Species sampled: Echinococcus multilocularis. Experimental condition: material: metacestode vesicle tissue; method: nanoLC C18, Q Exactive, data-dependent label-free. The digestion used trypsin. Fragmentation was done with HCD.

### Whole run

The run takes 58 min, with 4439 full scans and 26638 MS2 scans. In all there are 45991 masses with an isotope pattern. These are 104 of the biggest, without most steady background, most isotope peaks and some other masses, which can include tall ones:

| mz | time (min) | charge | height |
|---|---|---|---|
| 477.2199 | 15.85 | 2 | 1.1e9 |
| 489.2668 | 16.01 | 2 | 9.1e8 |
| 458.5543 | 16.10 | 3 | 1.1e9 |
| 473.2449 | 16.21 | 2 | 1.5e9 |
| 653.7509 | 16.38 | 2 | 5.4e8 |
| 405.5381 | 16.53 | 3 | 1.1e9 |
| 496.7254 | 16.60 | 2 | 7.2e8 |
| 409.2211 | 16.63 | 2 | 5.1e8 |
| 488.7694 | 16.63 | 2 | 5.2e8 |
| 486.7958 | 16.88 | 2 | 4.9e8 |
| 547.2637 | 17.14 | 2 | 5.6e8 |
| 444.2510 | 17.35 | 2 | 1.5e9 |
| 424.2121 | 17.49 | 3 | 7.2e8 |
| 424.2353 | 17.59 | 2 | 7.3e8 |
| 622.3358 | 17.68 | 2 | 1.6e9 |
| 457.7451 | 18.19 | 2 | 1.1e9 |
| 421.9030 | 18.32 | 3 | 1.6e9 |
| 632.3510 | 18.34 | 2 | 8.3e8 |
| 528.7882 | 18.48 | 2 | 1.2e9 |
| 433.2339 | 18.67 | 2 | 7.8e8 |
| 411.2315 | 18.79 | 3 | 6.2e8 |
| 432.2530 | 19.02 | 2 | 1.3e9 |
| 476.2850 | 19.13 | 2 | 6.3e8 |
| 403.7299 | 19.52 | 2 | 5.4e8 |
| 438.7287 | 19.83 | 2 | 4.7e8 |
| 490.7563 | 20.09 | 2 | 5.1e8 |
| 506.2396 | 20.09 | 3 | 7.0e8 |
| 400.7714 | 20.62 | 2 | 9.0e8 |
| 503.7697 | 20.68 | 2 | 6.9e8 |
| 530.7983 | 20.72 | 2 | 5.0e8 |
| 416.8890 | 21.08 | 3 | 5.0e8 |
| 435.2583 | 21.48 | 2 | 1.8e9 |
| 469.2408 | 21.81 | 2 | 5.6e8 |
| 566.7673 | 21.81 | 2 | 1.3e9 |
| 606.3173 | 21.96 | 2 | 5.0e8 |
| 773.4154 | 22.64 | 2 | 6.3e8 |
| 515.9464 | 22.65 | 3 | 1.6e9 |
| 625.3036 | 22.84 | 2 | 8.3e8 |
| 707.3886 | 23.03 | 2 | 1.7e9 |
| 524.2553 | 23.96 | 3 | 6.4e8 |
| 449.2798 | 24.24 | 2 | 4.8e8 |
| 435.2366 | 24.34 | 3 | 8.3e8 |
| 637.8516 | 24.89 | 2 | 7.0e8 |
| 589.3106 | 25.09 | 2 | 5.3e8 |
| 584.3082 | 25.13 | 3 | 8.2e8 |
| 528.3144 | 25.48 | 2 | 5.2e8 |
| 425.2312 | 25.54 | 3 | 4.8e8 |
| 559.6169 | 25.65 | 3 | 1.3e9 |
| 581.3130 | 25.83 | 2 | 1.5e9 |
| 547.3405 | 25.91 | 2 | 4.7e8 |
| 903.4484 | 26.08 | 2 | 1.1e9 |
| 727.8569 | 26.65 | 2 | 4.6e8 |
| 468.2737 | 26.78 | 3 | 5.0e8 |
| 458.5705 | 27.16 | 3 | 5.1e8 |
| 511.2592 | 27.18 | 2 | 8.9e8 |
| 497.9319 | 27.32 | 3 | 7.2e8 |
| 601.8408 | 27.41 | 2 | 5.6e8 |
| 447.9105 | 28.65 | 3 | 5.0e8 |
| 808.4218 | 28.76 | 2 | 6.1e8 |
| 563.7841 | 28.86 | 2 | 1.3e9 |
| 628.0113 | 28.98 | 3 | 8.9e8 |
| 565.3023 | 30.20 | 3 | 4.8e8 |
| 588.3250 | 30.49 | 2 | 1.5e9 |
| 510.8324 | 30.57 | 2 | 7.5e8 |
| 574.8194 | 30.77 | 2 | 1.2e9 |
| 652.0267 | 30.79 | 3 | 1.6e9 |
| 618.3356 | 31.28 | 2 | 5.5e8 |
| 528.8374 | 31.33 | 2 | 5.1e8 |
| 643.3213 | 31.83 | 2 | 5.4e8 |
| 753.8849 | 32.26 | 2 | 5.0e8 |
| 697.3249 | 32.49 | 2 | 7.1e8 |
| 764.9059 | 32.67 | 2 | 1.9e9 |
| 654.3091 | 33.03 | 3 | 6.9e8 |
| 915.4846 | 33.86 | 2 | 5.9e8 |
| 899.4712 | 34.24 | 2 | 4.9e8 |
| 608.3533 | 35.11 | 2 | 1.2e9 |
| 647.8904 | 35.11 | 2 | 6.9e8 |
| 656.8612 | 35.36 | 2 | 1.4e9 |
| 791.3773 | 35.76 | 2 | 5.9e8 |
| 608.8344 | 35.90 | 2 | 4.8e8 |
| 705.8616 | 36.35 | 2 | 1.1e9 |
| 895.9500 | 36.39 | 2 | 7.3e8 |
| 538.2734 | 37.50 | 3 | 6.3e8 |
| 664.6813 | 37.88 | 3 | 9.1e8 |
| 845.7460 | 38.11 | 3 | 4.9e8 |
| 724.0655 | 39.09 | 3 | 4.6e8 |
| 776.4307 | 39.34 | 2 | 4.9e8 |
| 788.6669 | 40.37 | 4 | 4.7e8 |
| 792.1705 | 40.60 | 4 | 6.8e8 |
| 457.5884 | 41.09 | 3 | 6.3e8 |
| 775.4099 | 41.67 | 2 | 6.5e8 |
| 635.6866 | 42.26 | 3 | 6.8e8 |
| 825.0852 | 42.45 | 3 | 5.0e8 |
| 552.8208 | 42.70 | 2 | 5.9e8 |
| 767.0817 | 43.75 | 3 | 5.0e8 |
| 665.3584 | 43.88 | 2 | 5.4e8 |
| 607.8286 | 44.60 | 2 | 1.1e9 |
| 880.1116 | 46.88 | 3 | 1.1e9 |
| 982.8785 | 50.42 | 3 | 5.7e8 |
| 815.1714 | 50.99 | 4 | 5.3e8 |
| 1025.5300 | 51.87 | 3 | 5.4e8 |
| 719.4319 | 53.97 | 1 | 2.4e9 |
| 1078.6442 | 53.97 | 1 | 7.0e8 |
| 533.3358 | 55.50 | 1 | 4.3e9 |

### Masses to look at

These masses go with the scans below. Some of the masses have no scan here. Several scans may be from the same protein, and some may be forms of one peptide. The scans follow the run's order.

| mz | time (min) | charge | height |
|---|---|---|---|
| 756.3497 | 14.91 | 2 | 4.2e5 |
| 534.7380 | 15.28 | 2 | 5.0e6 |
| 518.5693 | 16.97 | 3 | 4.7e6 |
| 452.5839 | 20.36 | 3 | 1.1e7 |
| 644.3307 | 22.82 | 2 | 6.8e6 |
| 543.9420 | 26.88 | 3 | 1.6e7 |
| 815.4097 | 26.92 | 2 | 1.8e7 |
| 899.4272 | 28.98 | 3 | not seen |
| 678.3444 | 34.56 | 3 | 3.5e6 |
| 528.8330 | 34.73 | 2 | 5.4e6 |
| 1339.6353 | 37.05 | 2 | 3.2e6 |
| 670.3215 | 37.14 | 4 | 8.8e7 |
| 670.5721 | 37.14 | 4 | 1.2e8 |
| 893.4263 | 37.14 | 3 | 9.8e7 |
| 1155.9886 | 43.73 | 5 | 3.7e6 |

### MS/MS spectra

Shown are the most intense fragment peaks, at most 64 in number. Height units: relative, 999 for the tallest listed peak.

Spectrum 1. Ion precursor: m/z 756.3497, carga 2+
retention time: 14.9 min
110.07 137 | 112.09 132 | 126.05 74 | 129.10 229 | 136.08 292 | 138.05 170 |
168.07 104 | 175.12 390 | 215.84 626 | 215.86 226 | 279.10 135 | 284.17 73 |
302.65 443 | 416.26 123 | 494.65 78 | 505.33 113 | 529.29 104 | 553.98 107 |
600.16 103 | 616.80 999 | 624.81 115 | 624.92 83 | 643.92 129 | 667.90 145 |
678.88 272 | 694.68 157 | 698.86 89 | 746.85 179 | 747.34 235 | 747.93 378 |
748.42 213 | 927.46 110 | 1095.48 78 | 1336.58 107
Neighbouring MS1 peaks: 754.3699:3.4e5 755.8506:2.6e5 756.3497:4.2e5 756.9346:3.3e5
Fragment ions: no ion series assigned
Leading candidate: no confident match

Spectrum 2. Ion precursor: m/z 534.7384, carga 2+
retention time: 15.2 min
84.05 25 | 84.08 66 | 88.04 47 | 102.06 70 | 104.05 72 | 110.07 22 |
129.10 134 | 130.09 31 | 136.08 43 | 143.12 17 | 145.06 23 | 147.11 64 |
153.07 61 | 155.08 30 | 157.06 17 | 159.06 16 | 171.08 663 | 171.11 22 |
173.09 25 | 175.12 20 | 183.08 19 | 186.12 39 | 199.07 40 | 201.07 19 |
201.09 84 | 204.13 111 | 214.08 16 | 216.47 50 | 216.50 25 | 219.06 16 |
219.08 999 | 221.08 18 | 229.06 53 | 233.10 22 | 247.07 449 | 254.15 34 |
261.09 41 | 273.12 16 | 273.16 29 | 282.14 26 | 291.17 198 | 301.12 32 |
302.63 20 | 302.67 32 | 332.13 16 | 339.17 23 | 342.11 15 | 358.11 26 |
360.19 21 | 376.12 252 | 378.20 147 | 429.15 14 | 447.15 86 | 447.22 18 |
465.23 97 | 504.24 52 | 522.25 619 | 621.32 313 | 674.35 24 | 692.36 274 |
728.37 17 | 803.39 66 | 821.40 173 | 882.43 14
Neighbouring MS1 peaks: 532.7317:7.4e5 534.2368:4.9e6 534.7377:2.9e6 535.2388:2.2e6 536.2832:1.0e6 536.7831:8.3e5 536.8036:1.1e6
Fragment ions:
84.05 imm E-18
84.08 imm K-17
88.04 a1
102.06 imm E
104.05 imm M
129.10 y1-18
130.09 y1-17
143.12 int AV-28
145.06 int GS
147.11 y1
171.11 int AV
173.09 int EA-28
183.08 int EA-18
186.12 y2-18
201.09 int EA
204.13 y2
219.08 a2
229.06 b2-18
233.10 int ME-28
247.07 b2
261.09 int ME
273.16 y3-18
291.17 y3
332.13 int MEA
358.11 b3-18
360.19 y4-18
376.12 b3
378.20 y4
429.15 b4-18
447.15 b4
447.22 y5-18
465.23 y5
504.24 y6-18
522.25 y6
621.32 y7
674.35 y8-18
692.36 y8
803.39 y9-18
821.40 y9
Leading candidate: DMEAVGSSSGK isolated at M+1, almost certain

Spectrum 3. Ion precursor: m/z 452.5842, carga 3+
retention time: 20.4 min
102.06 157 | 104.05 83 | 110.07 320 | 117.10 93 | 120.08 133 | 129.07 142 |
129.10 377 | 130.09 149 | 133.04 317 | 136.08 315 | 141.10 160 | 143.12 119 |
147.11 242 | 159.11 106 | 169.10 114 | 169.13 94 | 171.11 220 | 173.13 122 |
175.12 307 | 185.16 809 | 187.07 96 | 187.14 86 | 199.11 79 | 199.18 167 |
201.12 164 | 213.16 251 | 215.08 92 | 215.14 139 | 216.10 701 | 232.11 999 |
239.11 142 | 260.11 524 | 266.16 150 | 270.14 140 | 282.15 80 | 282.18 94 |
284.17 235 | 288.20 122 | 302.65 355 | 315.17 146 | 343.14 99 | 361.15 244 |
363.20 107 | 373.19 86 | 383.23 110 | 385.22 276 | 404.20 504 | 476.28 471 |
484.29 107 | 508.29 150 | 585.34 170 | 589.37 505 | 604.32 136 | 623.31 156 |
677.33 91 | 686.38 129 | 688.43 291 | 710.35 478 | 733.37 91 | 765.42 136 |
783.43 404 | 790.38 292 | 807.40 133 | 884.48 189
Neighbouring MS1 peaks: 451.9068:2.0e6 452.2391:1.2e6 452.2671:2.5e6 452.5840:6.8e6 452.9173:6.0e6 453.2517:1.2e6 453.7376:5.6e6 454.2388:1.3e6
Fragment ions:
110.07 imm H
129.10 y1-18
130.09 y1-17
133.04 imm C(cam)
147.11 y1
185.16 a2
213.16 b2
266.16 y2-18
284.17 y2
343.14 int C[Carbamidomethyl]VT-18
361.15 int C[Carbamidomethyl]VT
373.19 b3
385.22 y3
484.29 y4
585.34 y5
686.38 y6
765.42 y7-18
783.43 y7
884.48 y8
Leading candidate: IVC[Carbamidomethyl]VTPTTVTHK, almost certain

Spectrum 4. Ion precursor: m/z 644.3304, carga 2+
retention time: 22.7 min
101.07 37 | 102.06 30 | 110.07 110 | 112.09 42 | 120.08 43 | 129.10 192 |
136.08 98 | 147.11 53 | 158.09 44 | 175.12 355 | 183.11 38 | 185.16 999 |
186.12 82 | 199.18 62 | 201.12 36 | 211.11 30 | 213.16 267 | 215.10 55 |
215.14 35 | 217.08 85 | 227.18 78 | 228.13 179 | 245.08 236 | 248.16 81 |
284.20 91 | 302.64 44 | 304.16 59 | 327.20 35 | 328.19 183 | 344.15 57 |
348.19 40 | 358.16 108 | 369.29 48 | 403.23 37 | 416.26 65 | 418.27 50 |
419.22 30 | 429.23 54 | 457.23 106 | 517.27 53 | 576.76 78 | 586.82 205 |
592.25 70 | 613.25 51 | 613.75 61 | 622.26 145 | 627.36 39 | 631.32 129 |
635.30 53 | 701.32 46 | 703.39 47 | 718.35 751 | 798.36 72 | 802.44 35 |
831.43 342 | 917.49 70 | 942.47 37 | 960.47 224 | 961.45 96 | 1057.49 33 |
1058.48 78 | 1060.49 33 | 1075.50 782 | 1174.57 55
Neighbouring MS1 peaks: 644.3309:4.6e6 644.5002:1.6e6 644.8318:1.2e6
Fragment ions:
102.06 imm E
112.09 imm R-17
158.09 y1-17
175.12 y1
183.11 int IS-18
185.16 a2
201.12 int IS
213.16 b2
215.10 int VD
217.08 int DE-28
245.08 int DE
304.16 y2
328.19 b3
344.15 int VDE
358.16 int DEI
403.23 y3
429.23 a4
457.23 b4
517.27 y4
631.32 y5
701.32 y6-17
718.35 y6
831.43 y7
942.47 y8-18
960.47 y8
1057.49 y9-18
1058.48 y9-17
1075.50 y9
1174.57 y10
Leading candidate: LVDEISNNVER, almost certain
Likely interfering peptide: INVYYSEASGGK, 2+, precursor 644.31. Ions: y1 147.11, b2 228.13, b3 327.20, y4 348.19, y5 419.22, y7 635.30, y8 798.36

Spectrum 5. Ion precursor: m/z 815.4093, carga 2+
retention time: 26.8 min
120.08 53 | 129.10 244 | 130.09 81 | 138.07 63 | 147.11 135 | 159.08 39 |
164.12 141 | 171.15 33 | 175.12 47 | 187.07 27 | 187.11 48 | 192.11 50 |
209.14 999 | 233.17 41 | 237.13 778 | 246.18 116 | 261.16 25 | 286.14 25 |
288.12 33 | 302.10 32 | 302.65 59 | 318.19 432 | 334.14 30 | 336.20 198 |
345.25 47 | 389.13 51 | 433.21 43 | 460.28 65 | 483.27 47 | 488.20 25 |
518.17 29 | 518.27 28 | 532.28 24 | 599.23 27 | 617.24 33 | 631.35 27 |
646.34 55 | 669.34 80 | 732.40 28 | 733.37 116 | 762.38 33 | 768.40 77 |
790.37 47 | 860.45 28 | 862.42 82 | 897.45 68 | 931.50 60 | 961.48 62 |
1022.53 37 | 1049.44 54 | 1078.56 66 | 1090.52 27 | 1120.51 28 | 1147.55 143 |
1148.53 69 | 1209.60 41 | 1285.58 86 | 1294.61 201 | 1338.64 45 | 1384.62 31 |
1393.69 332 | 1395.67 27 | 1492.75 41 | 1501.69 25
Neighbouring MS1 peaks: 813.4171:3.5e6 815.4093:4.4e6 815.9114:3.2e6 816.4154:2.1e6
Fragment ions:
120.08 imm F
129.10 y1-18
130.09 y1-17
147.11 y1
159.08 int GE-28
187.07 int GE
209.14 a2
237.13 b2
246.18 y2
286.14 int GEV
302.10 int GED
318.19 b3-18
334.14 int FGE
336.20 b3
345.25 y3
389.13 int SGED
433.21 int VFGE
460.28 y4
483.27 b4
646.34 y6
669.34 b6
733.37 y7
768.40 b7
862.42 y8
897.45 b8
961.48 y9
1090.52 y10
1147.55 y11
1285.58 b12
1294.61 y12
1393.69 y13
1492.75 y14
Leading candidate: HVVFGEVESGEDVVK, almost certain

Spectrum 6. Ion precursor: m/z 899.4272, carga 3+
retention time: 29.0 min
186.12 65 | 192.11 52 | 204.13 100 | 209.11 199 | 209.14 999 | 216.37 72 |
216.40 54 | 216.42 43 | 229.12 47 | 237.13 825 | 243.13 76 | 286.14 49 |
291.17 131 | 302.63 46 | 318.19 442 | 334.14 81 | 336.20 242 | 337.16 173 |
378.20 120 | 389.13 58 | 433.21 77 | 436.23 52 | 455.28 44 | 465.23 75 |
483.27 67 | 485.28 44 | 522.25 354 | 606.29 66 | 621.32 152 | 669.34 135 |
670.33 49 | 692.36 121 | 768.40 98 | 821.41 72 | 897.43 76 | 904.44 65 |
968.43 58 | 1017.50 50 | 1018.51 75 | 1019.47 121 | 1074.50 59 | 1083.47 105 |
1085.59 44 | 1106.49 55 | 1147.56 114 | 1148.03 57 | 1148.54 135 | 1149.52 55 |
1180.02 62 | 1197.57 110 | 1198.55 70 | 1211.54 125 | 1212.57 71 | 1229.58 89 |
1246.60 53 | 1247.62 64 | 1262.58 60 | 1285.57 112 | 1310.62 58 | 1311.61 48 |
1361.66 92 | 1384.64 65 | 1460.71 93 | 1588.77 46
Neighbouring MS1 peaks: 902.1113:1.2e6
Fragment ions:
186.12 y2-18
204.13 y2
209.14 a2
229.12 int EV
237.13 b2
286.14 int GEV
291.17 y3
318.19 b3-18
334.14 int FGE
336.20 b3
378.20 y4
389.13 int SGED
433.21 int VFGE
455.28 a4
465.23 y5
483.27 b4
522.25 y6
606.29 y12^2
621.32 y7
669.34 b6
692.36 y8
768.40 b7
821.41 y9
904.44 y10-64
968.43 y10
1019.47 y11-64
1074.50 y22-64^2
1083.47 y11
1106.49 y22^2
1147.56 y12-64
1148.03 y23-64^2
1148.54 y23-64^2 13C
1180.02 y23^2
1197.57 y24-64^2
1229.58 y24^2
1285.57 b12
1310.62 y13
1384.64 b13
1460.71 y15-64
Leading candidate: HVVFGEVESGEDVVKDM[Oxidation]EAVGSSSGK isolated at M+2, almost certain

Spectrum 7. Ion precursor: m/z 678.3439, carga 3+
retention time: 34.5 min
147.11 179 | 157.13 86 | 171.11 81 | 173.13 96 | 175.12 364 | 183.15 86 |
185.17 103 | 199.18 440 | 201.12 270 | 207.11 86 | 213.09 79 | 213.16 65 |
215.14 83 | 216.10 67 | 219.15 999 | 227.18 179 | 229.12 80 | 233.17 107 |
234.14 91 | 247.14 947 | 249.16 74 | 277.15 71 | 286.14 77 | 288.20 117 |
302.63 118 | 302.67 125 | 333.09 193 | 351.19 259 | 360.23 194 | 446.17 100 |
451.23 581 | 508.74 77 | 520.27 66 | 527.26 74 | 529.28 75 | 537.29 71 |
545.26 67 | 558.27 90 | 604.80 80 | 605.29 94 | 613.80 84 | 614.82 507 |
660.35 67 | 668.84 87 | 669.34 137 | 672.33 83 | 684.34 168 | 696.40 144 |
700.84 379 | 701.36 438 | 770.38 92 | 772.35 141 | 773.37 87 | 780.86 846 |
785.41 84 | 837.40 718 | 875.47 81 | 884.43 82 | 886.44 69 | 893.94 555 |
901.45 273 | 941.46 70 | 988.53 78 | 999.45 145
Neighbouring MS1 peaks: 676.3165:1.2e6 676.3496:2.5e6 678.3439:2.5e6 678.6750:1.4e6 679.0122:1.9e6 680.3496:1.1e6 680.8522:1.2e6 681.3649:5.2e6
Fragment ions:
175.12 y1
185.17 int VI-28
199.18 int II-28
201.12 int DL-28
213.16 int VI
219.15 a2
227.18 int II
229.12 int DL
247.14 b2
286.14 int GDL
333.09 int C[Carbamidomethyl]GD
351.19 y6^2
360.23 b3
446.17 int IC[Carbamidomethyl]GD
451.23 y8^2
508.74 y9^2
527.26 int PGRSE
558.27 y10^2
614.82 y11^2
672.33 y12^2
684.34 y6-17
700.84 y13^2
772.35 y14-17^2
780.86 y14^2
837.40 y15^2
884.43 y8-17
893.94 y16^2
901.45 y8
999.45 y9-17
Leading candidate: FVIIC[Carbamidomethyl]GDLVDAEPGRSER, almost certain

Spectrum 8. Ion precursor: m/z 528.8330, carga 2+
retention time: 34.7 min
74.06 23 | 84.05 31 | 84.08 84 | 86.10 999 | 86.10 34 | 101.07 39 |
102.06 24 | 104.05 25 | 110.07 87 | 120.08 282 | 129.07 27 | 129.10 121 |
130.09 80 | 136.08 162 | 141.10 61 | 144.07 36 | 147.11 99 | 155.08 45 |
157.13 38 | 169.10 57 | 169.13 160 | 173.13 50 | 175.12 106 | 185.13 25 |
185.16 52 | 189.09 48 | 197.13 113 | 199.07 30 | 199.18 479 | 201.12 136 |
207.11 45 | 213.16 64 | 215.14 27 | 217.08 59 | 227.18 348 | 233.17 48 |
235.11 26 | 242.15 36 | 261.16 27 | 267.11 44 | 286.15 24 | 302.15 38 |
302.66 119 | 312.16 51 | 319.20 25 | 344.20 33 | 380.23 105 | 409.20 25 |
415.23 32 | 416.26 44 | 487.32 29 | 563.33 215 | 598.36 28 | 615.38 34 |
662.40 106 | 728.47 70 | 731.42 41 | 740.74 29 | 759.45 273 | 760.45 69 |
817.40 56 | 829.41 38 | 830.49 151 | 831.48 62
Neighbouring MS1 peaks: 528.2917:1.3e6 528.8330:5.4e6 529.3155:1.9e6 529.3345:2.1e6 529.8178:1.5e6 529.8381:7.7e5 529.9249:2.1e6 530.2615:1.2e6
Fragment ions:
84.05 imm Q-17
86.10 imm L/I
101.07 imm Q
120.08 imm F
141.10 int AP-28
157.13 int LA-28
169.10 int AP
169.13 int PV-28
175.12 y1
185.13 int LA
197.13 int PV
199.18 a2
227.18 b2
233.17 int FI-28
242.15 int IQ
261.16 int FI
286.15 y2-17
344.20 int PVF
380.23 y6^2
416.26 y3
563.33 y4
662.40 y5
759.45 y6
830.49 y7
Leading candidate: LLAPVFIQR, almost certain

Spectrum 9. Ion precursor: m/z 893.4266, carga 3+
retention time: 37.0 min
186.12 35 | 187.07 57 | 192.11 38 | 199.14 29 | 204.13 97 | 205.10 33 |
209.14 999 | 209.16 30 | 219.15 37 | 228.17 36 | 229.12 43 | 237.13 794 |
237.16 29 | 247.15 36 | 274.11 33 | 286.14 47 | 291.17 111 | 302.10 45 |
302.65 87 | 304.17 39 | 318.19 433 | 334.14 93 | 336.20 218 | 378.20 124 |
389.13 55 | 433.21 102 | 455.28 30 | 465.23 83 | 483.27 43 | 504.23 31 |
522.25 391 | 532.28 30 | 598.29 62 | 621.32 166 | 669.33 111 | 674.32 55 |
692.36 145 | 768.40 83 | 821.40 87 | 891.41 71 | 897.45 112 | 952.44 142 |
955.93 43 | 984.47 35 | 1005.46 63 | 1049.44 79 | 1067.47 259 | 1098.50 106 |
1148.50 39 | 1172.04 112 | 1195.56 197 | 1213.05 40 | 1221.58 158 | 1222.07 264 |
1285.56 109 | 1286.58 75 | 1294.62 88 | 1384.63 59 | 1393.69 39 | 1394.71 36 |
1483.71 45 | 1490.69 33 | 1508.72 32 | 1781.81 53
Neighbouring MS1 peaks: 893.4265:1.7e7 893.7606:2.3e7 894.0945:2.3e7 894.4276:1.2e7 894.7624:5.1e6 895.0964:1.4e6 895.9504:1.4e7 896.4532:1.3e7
Compared with scan 5, the neutral mass is about 1048.45 Da heavier. The peaks in common include that scan's b2, b3, b4, b6, b7, b8 and b12. Shifted by that mass: that scan's y1 to 1195.56 (y12 here), y2 to 1294.62 (y13 here), y3 to 1393.69 (y14 here), y4 to 1508.72 (y15 here), y7 to 1781.81 (y18 here).
Fragment ions:
186.12 y2-18
187.07 int GE
199.14 int VV
204.13 y2
205.10 int FG
209.14 a2
219.15 int VF-28
228.17 int VK
229.12 int EV
237.13 b2
247.15 int VF
274.11 int ESG
286.14 int GEV
291.17 y3
302.10 int GED
302.65 y7-17^2
304.17 int VFG
318.19 b3-18
334.14 int FGE
336.20 b3
378.20 y4
389.13 int SGED
433.21 int VFGE
455.28 a4
465.23 y5
483.27 b4
522.25 y6
598.29 y12^2
621.32 y7
669.33 b6
692.36 y8
768.40 b7
821.40 y9
891.41 y18^2
897.45 b8
952.44 y10
955.93 y19^2
984.47 b9
1005.46 y20^2
1049.44 y11-18
1067.47 y11
1098.50 y22^2
1172.04 y23^2
1195.56 y12
1213.05 y24-17^2
1221.58 y24^2
1222.07 y24^2 13C
1285.56 b12
1294.62 y13
1384.63 b13
1393.69 y14
1483.71 b14
1508.72 y15
1781.81 y18
Leading candidate: HVVFGEVESGEDVVKDMEAVGSSSGK, almost certain

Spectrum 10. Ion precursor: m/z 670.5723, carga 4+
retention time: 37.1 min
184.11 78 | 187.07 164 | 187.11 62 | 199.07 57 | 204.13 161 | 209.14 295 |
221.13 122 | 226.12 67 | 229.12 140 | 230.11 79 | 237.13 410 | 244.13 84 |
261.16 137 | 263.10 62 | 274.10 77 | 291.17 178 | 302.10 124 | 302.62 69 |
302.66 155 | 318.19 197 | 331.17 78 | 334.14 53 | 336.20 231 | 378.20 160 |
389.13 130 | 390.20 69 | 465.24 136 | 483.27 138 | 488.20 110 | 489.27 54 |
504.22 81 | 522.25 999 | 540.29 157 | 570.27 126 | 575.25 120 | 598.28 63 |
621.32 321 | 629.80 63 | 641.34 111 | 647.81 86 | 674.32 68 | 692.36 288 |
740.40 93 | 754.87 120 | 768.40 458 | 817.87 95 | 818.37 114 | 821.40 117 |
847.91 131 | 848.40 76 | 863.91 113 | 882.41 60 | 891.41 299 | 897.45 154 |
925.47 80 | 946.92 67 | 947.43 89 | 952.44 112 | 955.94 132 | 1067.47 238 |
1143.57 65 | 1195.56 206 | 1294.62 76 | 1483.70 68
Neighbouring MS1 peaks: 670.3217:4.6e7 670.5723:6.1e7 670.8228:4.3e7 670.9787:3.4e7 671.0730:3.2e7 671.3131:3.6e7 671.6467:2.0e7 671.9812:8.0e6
Fragment ions:
187.07 int GE
187.11 y2-17
204.13 y2
209.14 a2
229.12 int EV
237.13 b2
244.13 int KD
274.10 int ESG
291.17 y3
302.10 int GED
318.19 b3-18
334.14 int FGE
336.20 b3
378.20 y4
389.13 int SGED
465.24 y5
483.27 b4
522.25 y6
540.29 b5
598.28 y12^2
621.32 y7
647.81 y13^2
692.36 y8
754.87 y15^2
768.40 b7
821.40 y9
847.91 y17^2
863.91 b16^2
882.41 y18-18^2
891.41 y18^2
897.45 b8
946.92 y19-18^2
947.43 y19-17^2
952.44 y10
955.94 y19^2
1067.47 y11
1195.56 y12
1294.62 y13
1483.70 b14
Leading candidate: HVVFGEVESGEDVVKDMEAVGSSSGK isolated at M+1, almost certain

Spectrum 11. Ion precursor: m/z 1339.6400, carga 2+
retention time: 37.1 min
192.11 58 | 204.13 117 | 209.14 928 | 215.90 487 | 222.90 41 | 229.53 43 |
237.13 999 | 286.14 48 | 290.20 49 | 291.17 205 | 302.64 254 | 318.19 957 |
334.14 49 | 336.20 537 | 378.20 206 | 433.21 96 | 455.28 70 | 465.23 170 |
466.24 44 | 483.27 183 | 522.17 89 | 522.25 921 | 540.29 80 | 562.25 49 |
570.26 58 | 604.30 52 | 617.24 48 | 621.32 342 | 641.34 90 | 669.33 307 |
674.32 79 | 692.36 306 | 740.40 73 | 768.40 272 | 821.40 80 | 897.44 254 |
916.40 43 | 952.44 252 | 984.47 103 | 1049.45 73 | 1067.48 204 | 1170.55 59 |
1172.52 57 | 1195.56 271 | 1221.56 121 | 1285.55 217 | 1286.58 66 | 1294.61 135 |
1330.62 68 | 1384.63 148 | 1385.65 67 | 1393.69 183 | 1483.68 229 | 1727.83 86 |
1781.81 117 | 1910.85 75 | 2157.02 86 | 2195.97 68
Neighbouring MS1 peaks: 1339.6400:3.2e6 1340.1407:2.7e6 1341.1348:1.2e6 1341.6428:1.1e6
The same neutral mass as scan 9, in a different charge state and at about the same time. Shared peaks include scan 9's y9, y10, y11, y12, y13, y14, y18 and y24^2.
Fragment ions:
204.13 y2
209.14 a2
237.13 b2
286.14 int GEV
291.17 y3
318.19 b3-18
334.14 int FGE
336.20 b3
378.20 y4
433.21 int VFGE
455.28 a4
465.23 y5
483.27 b4
522.25 y6
540.29 b5
604.30 y7-17
621.32 y7
641.34 a6
669.33 b6
692.36 y8
740.40 a7
768.40 b7
821.40 y9
897.44 b8
952.44 y10
984.47 b9
1049.45 y11-18
1067.48 y11
1170.55 b11
1195.56 y12
1221.56 y24^2
1285.55 b12
1294.61 y13
1330.62 precursor-18^2
1384.63 b13
1393.69 y14
1483.68 b14
1781.81 y18
1910.85 y19
2157.02 b20
2195.97 y22
Leading candidate: HVVFGEVESGEDVVKDMEAVGSSSGK, almost certain

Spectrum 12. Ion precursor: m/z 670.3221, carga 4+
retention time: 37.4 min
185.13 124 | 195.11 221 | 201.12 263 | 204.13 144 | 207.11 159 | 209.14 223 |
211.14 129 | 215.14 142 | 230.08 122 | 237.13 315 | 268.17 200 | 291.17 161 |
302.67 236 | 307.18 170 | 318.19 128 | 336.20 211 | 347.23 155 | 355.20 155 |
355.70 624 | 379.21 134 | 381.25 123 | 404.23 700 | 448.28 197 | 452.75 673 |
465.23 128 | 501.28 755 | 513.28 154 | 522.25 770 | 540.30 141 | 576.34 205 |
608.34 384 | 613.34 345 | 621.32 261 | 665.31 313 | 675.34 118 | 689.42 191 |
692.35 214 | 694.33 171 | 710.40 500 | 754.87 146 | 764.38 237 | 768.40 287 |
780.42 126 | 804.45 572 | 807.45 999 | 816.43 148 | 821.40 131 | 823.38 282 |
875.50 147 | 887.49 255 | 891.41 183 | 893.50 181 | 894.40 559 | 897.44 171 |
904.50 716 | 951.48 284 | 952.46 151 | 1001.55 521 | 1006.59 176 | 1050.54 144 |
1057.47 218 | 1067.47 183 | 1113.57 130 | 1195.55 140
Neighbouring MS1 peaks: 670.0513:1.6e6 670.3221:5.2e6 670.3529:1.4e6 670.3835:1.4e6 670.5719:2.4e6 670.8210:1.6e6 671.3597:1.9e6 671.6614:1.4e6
Same neutral mass as scan 9, at another charge and at about the same time. Recurring here: that scan's y5, y6, y7, y8, y9, y11, y12 and y18^2.
Fragment ions:
204.13 y2
209.14 a2
237.13 b2
291.17 y3
318.19 b3-18
336.20 b3
465.23 y5
522.25 y6
540.30 b5
621.32 y7
675.34 y8-17
692.35 y8
754.87 y15^2
768.40 b7
821.40 y9
891.41 y18^2
897.44 b8
1067.47 y11
1195.55 y12
Leading candidate: HVVFGEVESGEDVVKDMEAVGSSSGK, almost certain

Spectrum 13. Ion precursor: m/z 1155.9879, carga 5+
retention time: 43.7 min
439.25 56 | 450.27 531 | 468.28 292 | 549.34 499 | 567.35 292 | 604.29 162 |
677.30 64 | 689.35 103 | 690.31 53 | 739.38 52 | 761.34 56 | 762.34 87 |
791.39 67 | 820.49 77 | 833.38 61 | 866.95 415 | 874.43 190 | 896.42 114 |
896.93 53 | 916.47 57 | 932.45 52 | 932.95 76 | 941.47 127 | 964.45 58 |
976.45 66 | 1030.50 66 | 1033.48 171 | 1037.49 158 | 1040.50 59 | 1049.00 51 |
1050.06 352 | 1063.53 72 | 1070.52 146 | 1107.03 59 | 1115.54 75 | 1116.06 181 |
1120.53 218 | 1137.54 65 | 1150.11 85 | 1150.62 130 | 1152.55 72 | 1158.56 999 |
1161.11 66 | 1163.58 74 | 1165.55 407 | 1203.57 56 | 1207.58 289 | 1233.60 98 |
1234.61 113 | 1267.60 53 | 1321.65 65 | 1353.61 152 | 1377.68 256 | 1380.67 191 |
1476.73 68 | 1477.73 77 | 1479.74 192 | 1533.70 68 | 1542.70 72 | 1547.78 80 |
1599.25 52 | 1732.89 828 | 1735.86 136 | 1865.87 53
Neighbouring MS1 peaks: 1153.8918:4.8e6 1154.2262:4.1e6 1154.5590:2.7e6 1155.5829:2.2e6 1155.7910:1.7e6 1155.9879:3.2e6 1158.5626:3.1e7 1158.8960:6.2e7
Fragment ions: no ion series assigned
Leading candidate: not identified

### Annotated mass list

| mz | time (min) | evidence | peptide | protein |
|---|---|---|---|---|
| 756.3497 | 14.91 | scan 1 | unknown | - |
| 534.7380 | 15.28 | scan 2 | DMEAVGSSSGK isolated at M+1 | Peptidyl-prolyl cis-trans isomerase (A0A068YAK8) |
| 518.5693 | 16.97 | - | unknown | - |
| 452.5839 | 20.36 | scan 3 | IVC[Carbamidomethyl]VTPTTVTHK | Calcineurin phosphoesterase (A0A068Y537) |
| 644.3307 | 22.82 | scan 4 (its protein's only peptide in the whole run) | LVDEISNNVER | Expressed protein (A0A068YCK7) (rests on one peptide) |
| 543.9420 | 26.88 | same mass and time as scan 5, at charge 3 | HVVFGEVESGEDVVK | Peptidyl-prolyl cis-trans isomerase (A0A068YAK8) |
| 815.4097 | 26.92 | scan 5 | HVVFGEVESGEDVVK | Peptidyl-prolyl cis-trans isomerase (A0A068YAK8) |
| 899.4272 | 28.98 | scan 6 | HVVFGEVESGEDVVKDM[Oxidation]EAVGSSSGK isolated at M+2 | Peptidyl-prolyl cis-trans isomerase (A0A068YAK8) |
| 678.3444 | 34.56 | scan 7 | FVIIC[Carbamidomethyl]GDLVDAEPGRSER | Calcineurin phosphoesterase (A0A068Y537) |
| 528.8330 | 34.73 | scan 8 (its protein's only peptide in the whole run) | LLAPVFIQR | Battenin (A0A087VZS3) (rests on one peptide) |
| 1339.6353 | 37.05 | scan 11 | HVVFGEVESGEDVVKDMEAVGSSSGK | Peptidyl-prolyl cis-trans isomerase (A0A068YAK8) |
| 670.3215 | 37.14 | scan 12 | HVVFGEVESGEDVVKDMEAVGSSSGK | Peptidyl-prolyl cis-trans isomerase (A0A068YAK8) |
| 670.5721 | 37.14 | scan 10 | HVVFGEVESGEDVVKDMEAVGSSSGK isolated at M+1 | Peptidyl-prolyl cis-trans isomerase (A0A068YAK8) |
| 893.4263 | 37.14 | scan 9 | HVVFGEVESGEDVVKDMEAVGSSSGK | Peptidyl-prolyl cis-trans isomerase (A0A068YAK8) |
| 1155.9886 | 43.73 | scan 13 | unknown | - |

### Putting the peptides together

- Scans 2, 5, 6, 9, 10, 11 and 12: 3 peptides of Peptidyl-prolyl cis-trans isomerase (EmuJ_000920600, A0A068YAK8). These scans cover residues 123-148 of its 161 residues.
- Scans 3 and 7: 2 peptides of Calcineurin phosphoesterase (EmuJ_000718200, A0A068Y537). These scans cover residues 73-90 and 276-287 of its 305 residues.